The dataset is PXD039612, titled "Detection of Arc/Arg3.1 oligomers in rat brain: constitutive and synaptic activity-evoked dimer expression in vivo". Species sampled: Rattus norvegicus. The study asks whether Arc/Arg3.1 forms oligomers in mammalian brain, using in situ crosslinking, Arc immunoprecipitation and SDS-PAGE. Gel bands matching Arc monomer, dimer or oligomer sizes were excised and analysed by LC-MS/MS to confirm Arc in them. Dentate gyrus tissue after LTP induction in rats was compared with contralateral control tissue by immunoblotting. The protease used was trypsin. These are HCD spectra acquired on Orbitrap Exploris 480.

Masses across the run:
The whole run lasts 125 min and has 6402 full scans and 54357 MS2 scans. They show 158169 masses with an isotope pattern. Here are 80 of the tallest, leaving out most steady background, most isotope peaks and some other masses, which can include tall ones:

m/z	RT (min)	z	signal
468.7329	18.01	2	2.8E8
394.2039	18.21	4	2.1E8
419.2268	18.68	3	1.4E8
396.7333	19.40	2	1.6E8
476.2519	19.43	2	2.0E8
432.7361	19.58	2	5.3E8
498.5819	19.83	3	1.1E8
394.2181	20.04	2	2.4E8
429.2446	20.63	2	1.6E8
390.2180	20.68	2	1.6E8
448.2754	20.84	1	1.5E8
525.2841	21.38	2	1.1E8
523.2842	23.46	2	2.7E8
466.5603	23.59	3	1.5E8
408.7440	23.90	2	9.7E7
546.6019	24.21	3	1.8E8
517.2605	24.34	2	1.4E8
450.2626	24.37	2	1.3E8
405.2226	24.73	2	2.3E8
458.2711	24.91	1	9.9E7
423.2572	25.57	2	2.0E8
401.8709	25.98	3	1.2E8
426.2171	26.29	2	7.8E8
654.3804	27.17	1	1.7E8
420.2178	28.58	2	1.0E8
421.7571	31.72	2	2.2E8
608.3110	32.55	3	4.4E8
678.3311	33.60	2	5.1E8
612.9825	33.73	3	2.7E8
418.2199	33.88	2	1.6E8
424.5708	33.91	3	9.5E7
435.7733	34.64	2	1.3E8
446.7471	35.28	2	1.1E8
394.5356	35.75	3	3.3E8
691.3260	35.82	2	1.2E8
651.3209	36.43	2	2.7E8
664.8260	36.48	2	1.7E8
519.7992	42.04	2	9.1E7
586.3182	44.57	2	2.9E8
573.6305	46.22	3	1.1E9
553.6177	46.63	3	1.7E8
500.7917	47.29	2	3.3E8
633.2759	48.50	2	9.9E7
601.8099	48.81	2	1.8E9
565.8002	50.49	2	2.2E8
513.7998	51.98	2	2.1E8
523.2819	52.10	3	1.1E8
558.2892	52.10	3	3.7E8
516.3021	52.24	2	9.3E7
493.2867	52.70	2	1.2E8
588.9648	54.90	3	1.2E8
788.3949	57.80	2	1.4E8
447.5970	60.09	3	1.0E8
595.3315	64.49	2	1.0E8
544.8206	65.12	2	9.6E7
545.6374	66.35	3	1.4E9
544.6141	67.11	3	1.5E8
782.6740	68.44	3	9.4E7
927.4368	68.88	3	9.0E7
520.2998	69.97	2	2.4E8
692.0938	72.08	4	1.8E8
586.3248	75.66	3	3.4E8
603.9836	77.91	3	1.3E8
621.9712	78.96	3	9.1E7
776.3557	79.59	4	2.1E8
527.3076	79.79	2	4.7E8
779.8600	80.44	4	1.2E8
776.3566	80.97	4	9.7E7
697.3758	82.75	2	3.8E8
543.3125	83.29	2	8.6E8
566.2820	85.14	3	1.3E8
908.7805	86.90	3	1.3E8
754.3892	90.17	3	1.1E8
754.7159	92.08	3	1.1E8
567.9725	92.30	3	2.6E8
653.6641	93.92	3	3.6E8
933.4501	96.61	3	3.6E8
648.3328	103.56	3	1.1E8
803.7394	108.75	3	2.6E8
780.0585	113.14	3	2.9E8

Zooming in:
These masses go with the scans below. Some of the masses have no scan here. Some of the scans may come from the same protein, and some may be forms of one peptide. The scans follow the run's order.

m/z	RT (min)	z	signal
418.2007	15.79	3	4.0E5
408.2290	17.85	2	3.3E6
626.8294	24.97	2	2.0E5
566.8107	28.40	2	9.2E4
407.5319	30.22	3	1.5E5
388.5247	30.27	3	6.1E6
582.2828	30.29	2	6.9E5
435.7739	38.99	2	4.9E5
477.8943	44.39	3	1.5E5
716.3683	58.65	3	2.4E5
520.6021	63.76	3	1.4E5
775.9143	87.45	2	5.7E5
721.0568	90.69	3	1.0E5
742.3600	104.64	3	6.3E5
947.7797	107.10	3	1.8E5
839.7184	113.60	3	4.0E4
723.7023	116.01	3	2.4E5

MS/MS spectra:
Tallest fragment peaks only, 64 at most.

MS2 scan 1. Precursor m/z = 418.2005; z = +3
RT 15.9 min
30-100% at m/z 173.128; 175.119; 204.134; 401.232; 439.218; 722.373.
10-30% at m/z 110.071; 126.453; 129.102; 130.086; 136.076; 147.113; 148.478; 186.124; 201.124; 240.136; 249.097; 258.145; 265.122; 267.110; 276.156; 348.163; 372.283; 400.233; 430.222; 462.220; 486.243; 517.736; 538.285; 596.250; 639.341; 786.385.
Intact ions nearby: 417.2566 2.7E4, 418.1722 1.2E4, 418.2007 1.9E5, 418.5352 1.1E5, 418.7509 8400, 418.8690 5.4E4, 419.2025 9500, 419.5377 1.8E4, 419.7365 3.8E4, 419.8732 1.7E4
Best candidate: TVEHM[+15.9949]TVYEK
Certainty: 99%
Ions assigned: [(147.113, "y1"), (276.156, "y2"), (439.218, "y3"), (538.285, "y4"), (639.341, "y5"), (786.385, "y6"), (462.220, "y7(2+)"), (201.124, "b2"), (129.102, "y1-H2O"), (130.086, "y1-NH3"), (258.145, "y2-H2O"), (722.373, "y6-CH4SO"), (430.222, "y7-CH4SO(2+)"), (517.736, "y8-H2O(2+)"), (596.250, "b5-H2O"), (173.128, "a2"), (249.097, "internal EH-H2O"), (267.110, "internal EH"), (110.071, "imm H"), (136.076, "imm Y")]

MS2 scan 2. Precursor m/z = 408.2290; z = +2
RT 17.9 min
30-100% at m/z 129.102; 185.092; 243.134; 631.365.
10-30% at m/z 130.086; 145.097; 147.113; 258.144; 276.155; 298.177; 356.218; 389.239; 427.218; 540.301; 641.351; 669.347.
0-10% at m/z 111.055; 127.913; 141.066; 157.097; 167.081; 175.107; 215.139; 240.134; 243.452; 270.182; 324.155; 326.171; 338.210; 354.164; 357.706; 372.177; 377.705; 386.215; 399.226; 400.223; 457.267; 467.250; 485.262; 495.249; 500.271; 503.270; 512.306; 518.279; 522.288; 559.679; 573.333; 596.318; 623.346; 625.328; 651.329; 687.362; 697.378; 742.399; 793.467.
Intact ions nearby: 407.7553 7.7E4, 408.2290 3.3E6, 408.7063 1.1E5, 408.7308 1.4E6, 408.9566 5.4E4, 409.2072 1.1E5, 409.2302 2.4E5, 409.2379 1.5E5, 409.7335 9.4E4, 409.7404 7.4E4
Best candidate: SPILEEK
Certainty: 40%
Next best: SPIELEK 20%; something else 40%
Ions assigned (best match): [(147.113, "y1"), (276.155, "y2"), (518.279, "y4"), (631.365, "y5"), (185.092, "b2"), (298.177, "b3"), (540.301, "b5"), (669.347, "b6"), (129.102, "y1-H2O"), (130.086, "y1-NH3"), (258.144, "y2-H2O"), (500.271, "y4-H2O"), (167.081, "b2-H2O"), (522.288, "b5-H2O"), (651.329, "b6-H2O"), (157.097, "a2"), (270.182, "a3"), (512.306, "a5"), (641.351, "a6"), (399.226, "parent-H2O(2+)"), (215.139, "internal LE-CO"), (243.134, "internal LE"), (338.210, "internal ILE-H2O"), (354.164, "internal LEE-H2O"), (356.218, "internal ILE"), (372.177, "internal LEE"), (485.262, "internal ILEE")]

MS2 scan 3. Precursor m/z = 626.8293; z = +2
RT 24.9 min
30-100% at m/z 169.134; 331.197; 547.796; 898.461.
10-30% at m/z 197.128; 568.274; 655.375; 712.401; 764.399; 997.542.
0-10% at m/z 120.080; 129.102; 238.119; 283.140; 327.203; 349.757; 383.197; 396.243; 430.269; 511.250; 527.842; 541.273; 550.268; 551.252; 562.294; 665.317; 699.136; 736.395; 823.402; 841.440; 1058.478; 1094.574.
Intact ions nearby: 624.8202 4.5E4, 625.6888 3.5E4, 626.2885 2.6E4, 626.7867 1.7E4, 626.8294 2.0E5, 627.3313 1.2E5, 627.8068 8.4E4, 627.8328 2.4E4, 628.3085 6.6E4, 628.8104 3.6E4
Best candidate: ASPVGEGPQVPSK
Certainty: 99%
Ions assigned: [(331.197, "y3"), (430.269, "y4"), (655.375, "y6"), (712.401, "y7"), (841.440, "y8"), (898.461, "y9"), (997.542, "y10"), (1094.574, "y11"), (547.796, "y11(2+)"), (823.402, "b9"), (129.102, "y1-H2O"), (238.119, "b3-H2O"), (169.134, "internal PV-CO"), (197.128, "internal PV"), (283.140, "internal GPQ")]

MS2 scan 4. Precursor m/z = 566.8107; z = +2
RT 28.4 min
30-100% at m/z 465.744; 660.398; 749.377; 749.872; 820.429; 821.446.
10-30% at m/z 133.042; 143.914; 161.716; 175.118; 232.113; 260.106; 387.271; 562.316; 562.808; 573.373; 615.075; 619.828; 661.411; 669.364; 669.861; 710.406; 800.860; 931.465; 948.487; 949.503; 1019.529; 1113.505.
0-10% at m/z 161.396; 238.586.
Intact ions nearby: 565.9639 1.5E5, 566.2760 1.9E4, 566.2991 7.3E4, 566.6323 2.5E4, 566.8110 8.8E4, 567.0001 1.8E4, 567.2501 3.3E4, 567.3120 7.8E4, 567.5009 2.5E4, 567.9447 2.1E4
Best candidate: LAQC[+57.0215]SSVVIR
Certainty: 99%
Ions assigned: [(175.118, "y1"), (387.271, "y3"), (573.373, "y5"), (660.398, "y6"), (820.429, "y7"), (948.487, "y8"), (1019.529, "y9"), (931.465, "y8-NH3"), (465.744, "y8-H2O(2+)"), (133.042, "imm C(cam)")]

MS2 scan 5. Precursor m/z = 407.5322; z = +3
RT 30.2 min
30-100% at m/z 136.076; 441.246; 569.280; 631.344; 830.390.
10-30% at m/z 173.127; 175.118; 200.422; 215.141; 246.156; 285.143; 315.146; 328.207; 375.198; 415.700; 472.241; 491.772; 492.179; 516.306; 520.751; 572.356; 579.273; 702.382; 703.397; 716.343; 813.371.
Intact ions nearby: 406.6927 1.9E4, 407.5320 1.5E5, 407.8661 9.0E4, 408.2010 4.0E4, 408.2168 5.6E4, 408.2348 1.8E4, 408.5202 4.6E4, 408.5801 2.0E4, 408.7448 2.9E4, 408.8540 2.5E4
Best candidate: YNLNFH[+57.0215]EAR
Certainty: 75%
Next best: something else 25%
Ions assigned: [(175.118, "y1"), (246.156, "y2"), (375.198, "y3"), (569.280, "y4"), (285.143, "y4(2+)"), (716.343, "y5"), (830.390, "y6"), (415.700, "y6(2+)"), (472.241, "y7(2+)"), (813.371, "y6-NH3"), (520.751, "y8-NH3(2+)"), (136.076, "imm Y")]

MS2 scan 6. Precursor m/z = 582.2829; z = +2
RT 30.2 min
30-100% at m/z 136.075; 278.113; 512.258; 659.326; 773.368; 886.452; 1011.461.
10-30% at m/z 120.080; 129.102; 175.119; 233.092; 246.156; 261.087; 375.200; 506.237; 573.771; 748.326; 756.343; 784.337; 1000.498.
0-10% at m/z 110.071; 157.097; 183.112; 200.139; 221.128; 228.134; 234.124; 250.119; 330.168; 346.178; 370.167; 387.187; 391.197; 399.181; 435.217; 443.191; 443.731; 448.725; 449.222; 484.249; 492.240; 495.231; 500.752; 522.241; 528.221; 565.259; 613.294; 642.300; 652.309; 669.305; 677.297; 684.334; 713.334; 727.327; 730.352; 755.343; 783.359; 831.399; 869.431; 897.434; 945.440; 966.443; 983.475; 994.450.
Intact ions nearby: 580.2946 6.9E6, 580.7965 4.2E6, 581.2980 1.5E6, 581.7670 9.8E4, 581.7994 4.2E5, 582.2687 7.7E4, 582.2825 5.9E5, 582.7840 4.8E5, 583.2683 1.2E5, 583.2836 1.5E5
Best candidate: YNLNFHEAR
Certainty: 99%
Ions assigned: [(175.119, "y1"), (246.156, "y2"), (375.200, "y3"), (512.258, "y4"), (659.326, "y5"), (330.168, "y5(2+)"), (773.368, "y6"), (387.187, "y6(2+)"), (886.452, "y7"), (443.731, "y7(2+)"), (1000.498, "y8"), (500.752, "y8(2+)"), (278.113, "b2"), (391.197, "b3"), (652.309, "b5"), (495.231, "b8(2+)"), (642.300, "y5-NH3"), (756.343, "y6-NH3"), (869.431, "y7-NH3"), (435.217, "y7-NH3(2+)"), (983.475, "y8-NH3"), (492.240, "y8-NH3(2+)"), (261.087, "b2-NH3"), (250.119, "a2"), (573.771, "parent-NH3(2+)"), (200.139, "internal NL-CO"), (228.134, "internal NL"), (528.221, "internal NFHE"), (110.071, "imm H"), (120.080, "imm F"), (136.075, "imm Y")]

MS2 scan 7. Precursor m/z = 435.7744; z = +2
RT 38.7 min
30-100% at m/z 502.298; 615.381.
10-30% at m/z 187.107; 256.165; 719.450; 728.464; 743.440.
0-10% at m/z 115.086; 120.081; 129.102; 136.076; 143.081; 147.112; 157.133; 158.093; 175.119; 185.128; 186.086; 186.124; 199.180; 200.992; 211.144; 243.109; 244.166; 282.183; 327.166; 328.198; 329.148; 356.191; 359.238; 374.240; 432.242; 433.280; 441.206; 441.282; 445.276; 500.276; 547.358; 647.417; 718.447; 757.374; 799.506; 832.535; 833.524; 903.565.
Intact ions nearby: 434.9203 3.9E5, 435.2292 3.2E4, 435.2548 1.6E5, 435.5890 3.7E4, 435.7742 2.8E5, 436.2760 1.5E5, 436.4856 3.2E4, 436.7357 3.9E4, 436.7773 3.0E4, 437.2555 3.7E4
Best candidate: AALLGAGGLK
Certainty: 99%
Ions assigned: [(147.112, "y1"), (374.240, "y4"), (445.276, "y5"), (502.298, "y6"), (615.381, "y7"), (728.464, "y8"), (799.506, "y9"), (143.081, "b2"), (256.165, "b3"), (129.102, "y1-H2O"), (115.086, "a2"), (157.133, "internal AL-CO"), (185.128, "internal AL"), (186.086, "internal GAG"), (243.109, "internal GAGG")]

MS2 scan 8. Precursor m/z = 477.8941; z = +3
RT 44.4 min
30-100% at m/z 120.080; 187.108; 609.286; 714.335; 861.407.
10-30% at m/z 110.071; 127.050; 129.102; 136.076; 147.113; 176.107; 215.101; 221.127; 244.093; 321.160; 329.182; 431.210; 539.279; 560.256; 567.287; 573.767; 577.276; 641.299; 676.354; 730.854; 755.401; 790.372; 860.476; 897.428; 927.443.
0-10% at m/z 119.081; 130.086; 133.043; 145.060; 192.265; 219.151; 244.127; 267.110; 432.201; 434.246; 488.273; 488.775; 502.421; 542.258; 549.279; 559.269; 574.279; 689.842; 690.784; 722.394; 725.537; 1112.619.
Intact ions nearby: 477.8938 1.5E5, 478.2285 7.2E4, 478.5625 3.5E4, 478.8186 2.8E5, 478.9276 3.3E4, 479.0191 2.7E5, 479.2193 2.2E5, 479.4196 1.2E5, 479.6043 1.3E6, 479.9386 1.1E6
Best candidate: DVAGDIFHQQC[+71.0371]K
Certainty: 90%
Ions assigned: [(147.113, "y1"), (321.160, "y2"), (577.276, "y4"), (714.335, "y5"), (861.407, "y6"), (431.210, "y6(2+)"), (573.767, "y9(2+)"), (609.286, "y10(2+)"), (215.101, "b2"), (129.102, "y1-H2O"), (130.086, "y1-NH3"), (559.269, "y4-H2O"), (560.256, "y4-NH3"), (187.108, "a2"), (244.093, "internal AGD"), (110.071, "imm H"), (120.080, "imm F")]

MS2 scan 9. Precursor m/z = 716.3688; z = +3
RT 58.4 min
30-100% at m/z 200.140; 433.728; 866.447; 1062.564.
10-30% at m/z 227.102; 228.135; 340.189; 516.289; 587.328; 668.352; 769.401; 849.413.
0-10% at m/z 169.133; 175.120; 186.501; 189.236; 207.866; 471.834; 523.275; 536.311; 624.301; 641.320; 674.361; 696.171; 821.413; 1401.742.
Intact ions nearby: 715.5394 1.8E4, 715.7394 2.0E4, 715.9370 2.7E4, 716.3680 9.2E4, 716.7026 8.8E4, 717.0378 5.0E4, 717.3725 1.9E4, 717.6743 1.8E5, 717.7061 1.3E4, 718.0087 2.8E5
Best candidate: no peptide assigned

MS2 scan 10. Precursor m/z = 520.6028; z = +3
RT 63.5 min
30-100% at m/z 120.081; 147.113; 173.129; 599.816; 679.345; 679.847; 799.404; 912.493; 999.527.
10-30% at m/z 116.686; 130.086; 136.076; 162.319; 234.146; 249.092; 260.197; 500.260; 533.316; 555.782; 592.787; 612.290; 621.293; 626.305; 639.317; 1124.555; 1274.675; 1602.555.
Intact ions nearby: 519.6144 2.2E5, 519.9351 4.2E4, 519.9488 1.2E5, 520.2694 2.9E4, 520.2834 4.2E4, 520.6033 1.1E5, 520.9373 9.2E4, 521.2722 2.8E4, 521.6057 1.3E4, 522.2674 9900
Best candidate: M[+15.9949]TIAQSLEHSWIK
Certainty: 99%
Ions assigned: [(147.113, "y1"), (260.197, "y2"), (533.316, "y4"), (799.404, "y6"), (912.493, "y7"), (999.527, "y8"), (500.260, "y8(2+)"), (599.816, "y10(2+)"), (249.092, "b2"), (130.086, "y1-NH3"), (555.782, "y9-NH3(2+)")]

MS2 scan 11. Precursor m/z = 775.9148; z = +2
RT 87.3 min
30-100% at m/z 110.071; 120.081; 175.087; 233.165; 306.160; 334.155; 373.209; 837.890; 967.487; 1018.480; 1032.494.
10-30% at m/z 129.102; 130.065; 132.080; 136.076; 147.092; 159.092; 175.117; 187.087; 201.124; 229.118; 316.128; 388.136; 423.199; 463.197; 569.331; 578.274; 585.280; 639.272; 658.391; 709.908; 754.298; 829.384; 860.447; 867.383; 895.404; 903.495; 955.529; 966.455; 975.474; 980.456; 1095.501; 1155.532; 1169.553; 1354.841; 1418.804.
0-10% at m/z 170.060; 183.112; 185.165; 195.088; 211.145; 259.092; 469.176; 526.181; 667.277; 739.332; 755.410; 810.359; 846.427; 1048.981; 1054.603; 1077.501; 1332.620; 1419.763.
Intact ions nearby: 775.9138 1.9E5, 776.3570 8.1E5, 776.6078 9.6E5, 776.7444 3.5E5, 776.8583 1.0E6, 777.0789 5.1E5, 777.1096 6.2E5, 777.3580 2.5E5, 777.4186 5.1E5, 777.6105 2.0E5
Best candidate: DQGPVVSLWPVPEK
Certainty: 90%
Ions assigned: [(373.209, "y3"), (569.331, "y5"), (755.410, "y6"), (955.529, "y8"), (1054.603, "y9"), (129.102, "y1-H2O"), (159.092, "imm W")]
Likely interfering peptide: FWEVISDEHGIDPTGSYHGDSDLQLER (4+), giving y1 175.117, b2 334.155, b3 463.197, y5 658.391, y7 860.447, y8 975.474, y9 1032.494, y10 1169.553, y11 1332.620

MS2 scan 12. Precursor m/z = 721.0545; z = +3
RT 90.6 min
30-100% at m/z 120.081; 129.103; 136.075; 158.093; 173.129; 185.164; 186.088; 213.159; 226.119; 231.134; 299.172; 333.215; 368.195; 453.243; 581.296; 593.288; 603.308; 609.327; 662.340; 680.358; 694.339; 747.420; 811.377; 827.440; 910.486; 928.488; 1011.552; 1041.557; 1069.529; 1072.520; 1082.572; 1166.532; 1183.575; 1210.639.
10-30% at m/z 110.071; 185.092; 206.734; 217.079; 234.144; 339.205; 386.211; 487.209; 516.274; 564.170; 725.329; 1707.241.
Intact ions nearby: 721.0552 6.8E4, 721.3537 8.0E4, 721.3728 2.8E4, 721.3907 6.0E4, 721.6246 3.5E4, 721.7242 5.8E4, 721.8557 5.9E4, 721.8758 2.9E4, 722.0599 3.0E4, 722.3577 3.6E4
Best candidate: NAISLPQLNQATYDSLVVSK
Certainty: 90%
Ions assigned: [(234.144, "y2"), (333.215, "y3"), (747.420, "y7"), (910.486, "y8"), (1011.552, "y9"), (1082.572, "y10"), (1210.639, "y11"), (186.088, "b2"), (299.172, "b3"), (129.103, "y1-H2O"), (368.195, "b4-H2O"), (158.093, "a2"), (339.205, "internal LPQ"), (136.075, "imm Y")]

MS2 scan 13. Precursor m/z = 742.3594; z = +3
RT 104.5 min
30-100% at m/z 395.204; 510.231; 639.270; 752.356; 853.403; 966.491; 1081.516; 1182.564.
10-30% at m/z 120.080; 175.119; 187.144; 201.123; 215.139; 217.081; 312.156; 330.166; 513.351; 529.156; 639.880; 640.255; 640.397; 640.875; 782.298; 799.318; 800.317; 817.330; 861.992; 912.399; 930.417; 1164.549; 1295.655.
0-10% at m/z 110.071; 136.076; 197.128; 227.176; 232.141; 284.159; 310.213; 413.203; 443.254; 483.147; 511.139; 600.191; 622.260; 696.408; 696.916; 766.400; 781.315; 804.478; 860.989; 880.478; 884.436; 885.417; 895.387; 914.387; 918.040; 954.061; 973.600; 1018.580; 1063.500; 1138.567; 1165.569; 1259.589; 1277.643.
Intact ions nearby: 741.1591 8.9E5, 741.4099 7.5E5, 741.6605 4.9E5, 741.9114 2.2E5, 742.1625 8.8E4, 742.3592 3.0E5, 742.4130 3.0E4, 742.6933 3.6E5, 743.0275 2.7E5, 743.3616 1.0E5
Best candidate: GGSDNDASLIITDLTLEDYGR
Certainty: 99%
Ions assigned: [(175.119, "y1"), (232.141, "y2"), (395.204, "y3"), (510.231, "y4"), (639.270, "y5"), (752.356, "y6"), (853.403, "y7"), (966.491, "y8"), (1081.516, "y9"), (1182.564, "y10"), (1295.655, "y11"), (817.330, "b9"), (930.417, "b10"), (1063.500, "y9-H2O"), (1164.549, "y10-H2O"), (1277.643, "y11-H2O"), (529.156, "b6-NH3"), (600.191, "b7-NH3"), (799.318, "b9-H2O"), (912.399, "b10-H2O"), (187.144, "internal IT-CO"), (197.128, "internal IT-H2O"), (201.123, "internal SL"), (215.139, "internal IT"), (217.081, "internal TD"), (227.176, "internal LI"), (312.156, "internal ITD-H2O"), (330.166, "internal ITD"), (443.254, "internal IITD"), (136.076, "imm Y")]

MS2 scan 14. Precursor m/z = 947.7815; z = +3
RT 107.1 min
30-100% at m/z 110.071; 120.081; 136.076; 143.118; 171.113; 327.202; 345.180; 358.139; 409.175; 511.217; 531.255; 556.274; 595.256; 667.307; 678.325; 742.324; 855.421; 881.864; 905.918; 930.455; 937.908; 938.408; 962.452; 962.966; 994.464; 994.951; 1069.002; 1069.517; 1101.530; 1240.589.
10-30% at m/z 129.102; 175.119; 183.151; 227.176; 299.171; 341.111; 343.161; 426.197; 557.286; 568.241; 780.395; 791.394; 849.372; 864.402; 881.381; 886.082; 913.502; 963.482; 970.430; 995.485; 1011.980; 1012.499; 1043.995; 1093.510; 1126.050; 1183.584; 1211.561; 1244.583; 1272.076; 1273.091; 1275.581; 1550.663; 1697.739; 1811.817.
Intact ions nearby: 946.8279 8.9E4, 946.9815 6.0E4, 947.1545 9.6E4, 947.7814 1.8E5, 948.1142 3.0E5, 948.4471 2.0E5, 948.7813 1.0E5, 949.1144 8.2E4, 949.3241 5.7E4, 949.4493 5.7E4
Best candidate: GLQNDLNVILFSDHGM[+15.9949]TDIFWM[+15.9949]DK
Certainty: 90%
Ions assigned: [(409.175, "y3"), (595.256, "y4"), (742.324, "y5"), (855.421, "y6"), (970.430, "y7"), (881.381, "y14(2+)"), (937.908, "y15(2+)"), (994.464, "y16(2+)"), (1043.995, "y17(2+)"), (1272.076, "y21(2+)"), (171.113, "b2"), (299.171, "b3"), (129.102, "y1-H2O"), (345.180, "y3-CH4SO"), (531.255, "y4-CH4SO"), (678.325, "y5-CH4SO"), (1550.663, "y13-CH4SO"), (1697.739, "y14-CH4SO"), (849.372, "y14-CH4SO(2+)"), (962.452, "y16-CH4SO(2+)"), (1011.980, "y17-CH4SO(2+)"), (511.217, "b5-NH3"), (143.118, "a2"), (327.202, "internal LNV"), (343.161, "internal NDL"), (110.071, "imm H"), (120.081, "imm F"), (938.408, "y15(2+) M+1")]

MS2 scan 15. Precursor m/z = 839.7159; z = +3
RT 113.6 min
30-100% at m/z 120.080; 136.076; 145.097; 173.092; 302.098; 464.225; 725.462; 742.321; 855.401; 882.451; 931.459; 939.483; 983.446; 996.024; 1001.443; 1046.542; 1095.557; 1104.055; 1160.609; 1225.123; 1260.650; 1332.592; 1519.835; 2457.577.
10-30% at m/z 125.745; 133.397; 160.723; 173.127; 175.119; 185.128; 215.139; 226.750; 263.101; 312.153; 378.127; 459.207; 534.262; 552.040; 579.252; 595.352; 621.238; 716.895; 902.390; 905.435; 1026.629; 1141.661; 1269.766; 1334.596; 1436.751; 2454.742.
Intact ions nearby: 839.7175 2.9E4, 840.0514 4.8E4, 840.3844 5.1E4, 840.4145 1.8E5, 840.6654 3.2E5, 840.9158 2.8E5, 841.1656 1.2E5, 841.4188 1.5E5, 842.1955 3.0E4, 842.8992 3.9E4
Best candidate: QAC[+57.0215]LDQDAVIASFDQLYDAW[+31.9898]R
Certainty: 40%
Next best: something else 60%
Ions assigned: [(175.119, "y1"), (464.225, "y3"), (579.252, "y4"), (742.321, "y5"), (855.401, "y6"), (983.446, "y7"), (1332.592, "y10"), (1001.443, "b9"), (120.080, "imm F"), (136.076, "imm Y")]

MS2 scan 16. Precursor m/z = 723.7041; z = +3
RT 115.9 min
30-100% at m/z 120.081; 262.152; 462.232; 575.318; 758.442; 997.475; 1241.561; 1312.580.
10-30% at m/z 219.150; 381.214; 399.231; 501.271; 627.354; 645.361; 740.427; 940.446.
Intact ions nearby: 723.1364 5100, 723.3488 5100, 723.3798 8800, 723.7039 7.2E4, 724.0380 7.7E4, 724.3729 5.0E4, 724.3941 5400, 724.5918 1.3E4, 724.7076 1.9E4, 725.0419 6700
Best candidate: FVSPLTLVADEGW[+31.9898]FIAESR
Certainty: 85%
Next best: something else 15%
Ions assigned: [(262.152, "y2"), (462.232, "y4"), (575.318, "y5"), (940.446, "y7"), (997.475, "y8"), (1312.580, "y11"), (645.361, "b6"), (758.442, "b7"), (627.354, "b6-H2O"), (740.427, "b7-H2O"), (219.150, "a2"), (120.081, "imm F")]

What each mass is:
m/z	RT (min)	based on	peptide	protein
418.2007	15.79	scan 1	TVEHM[+15.9949]TVYEK	Enpp6
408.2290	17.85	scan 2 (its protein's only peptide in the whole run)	SPILEEK (only a guess)	Bptf, if the peptide is right (rests on one peptide)
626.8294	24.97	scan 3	ASPVGEGPQVPSK	Cdc42ep1
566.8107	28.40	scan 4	LAQC[+57.0215]SSVVIR	Dgkb
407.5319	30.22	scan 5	YNLNFH[+57.0215]EAR (uncertain)	Hapln1, if the peptide is right
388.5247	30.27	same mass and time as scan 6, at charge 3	YNLNFHEAR	Hapln1
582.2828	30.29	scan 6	YNLNFHEAR	Hapln1
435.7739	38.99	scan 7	AALLGAGGLK	Dapk3
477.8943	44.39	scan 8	DVAGDIFHQQC[+71.0371]K	G6pdx
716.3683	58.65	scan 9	unknown	-
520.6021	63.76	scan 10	M[+15.9949]TIAQSLEHSWIK	Dapk3
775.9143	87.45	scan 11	DQGPVVSLWPVPEK	Enpp6
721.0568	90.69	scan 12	NAISLPQLNQATYDSLVVSK	Cdc42ep1
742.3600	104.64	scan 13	GGSDNDASLIITDLTLEDYGR	Hapln1
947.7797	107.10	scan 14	GLQNDLNVILFSDHGM[+15.9949]TDIFWM[+15.9949]DK	Enpp6
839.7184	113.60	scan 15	QAC[+57.0215]LDQDAVIASFDQLYDAW[+31.9898]R (only a guess)	Hapln1, if the peptide is right
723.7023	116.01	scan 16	FVSPLTLVADEGW[+31.9898]FIAESR	Enpp6

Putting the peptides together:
- Scans 1, 11, 14 and 16: 4 peptides of Glycerophosphocholine cholinephosphodiesterase ENPP6 (Enpp6, B0BND0). These scans cover residues 228-251, 269-282, 292-301 and 315-333 of its 440 residues.
- Scans 3 and 12: 2 peptides of Cdc42 effector protein 1 (Cdc42ep1, A1A5P0). These scans cover residues 118-137 and 297-309 of its 388 residues.
- Scans 6 and 13: 2 peptides of Hyaluronan and proteoglycan link protein 1 (Hapln1, P03994). These scans cover residues 116-136 and 170-178 of its 354 residues. Scans 5 and 15 may belong here too.
- Scans 7 and 10: 2 peptides of Death-associated protein kinase 3 (Dapk3, O88764). These scans cover residues 264-276 and 396-405 of its 448 residues.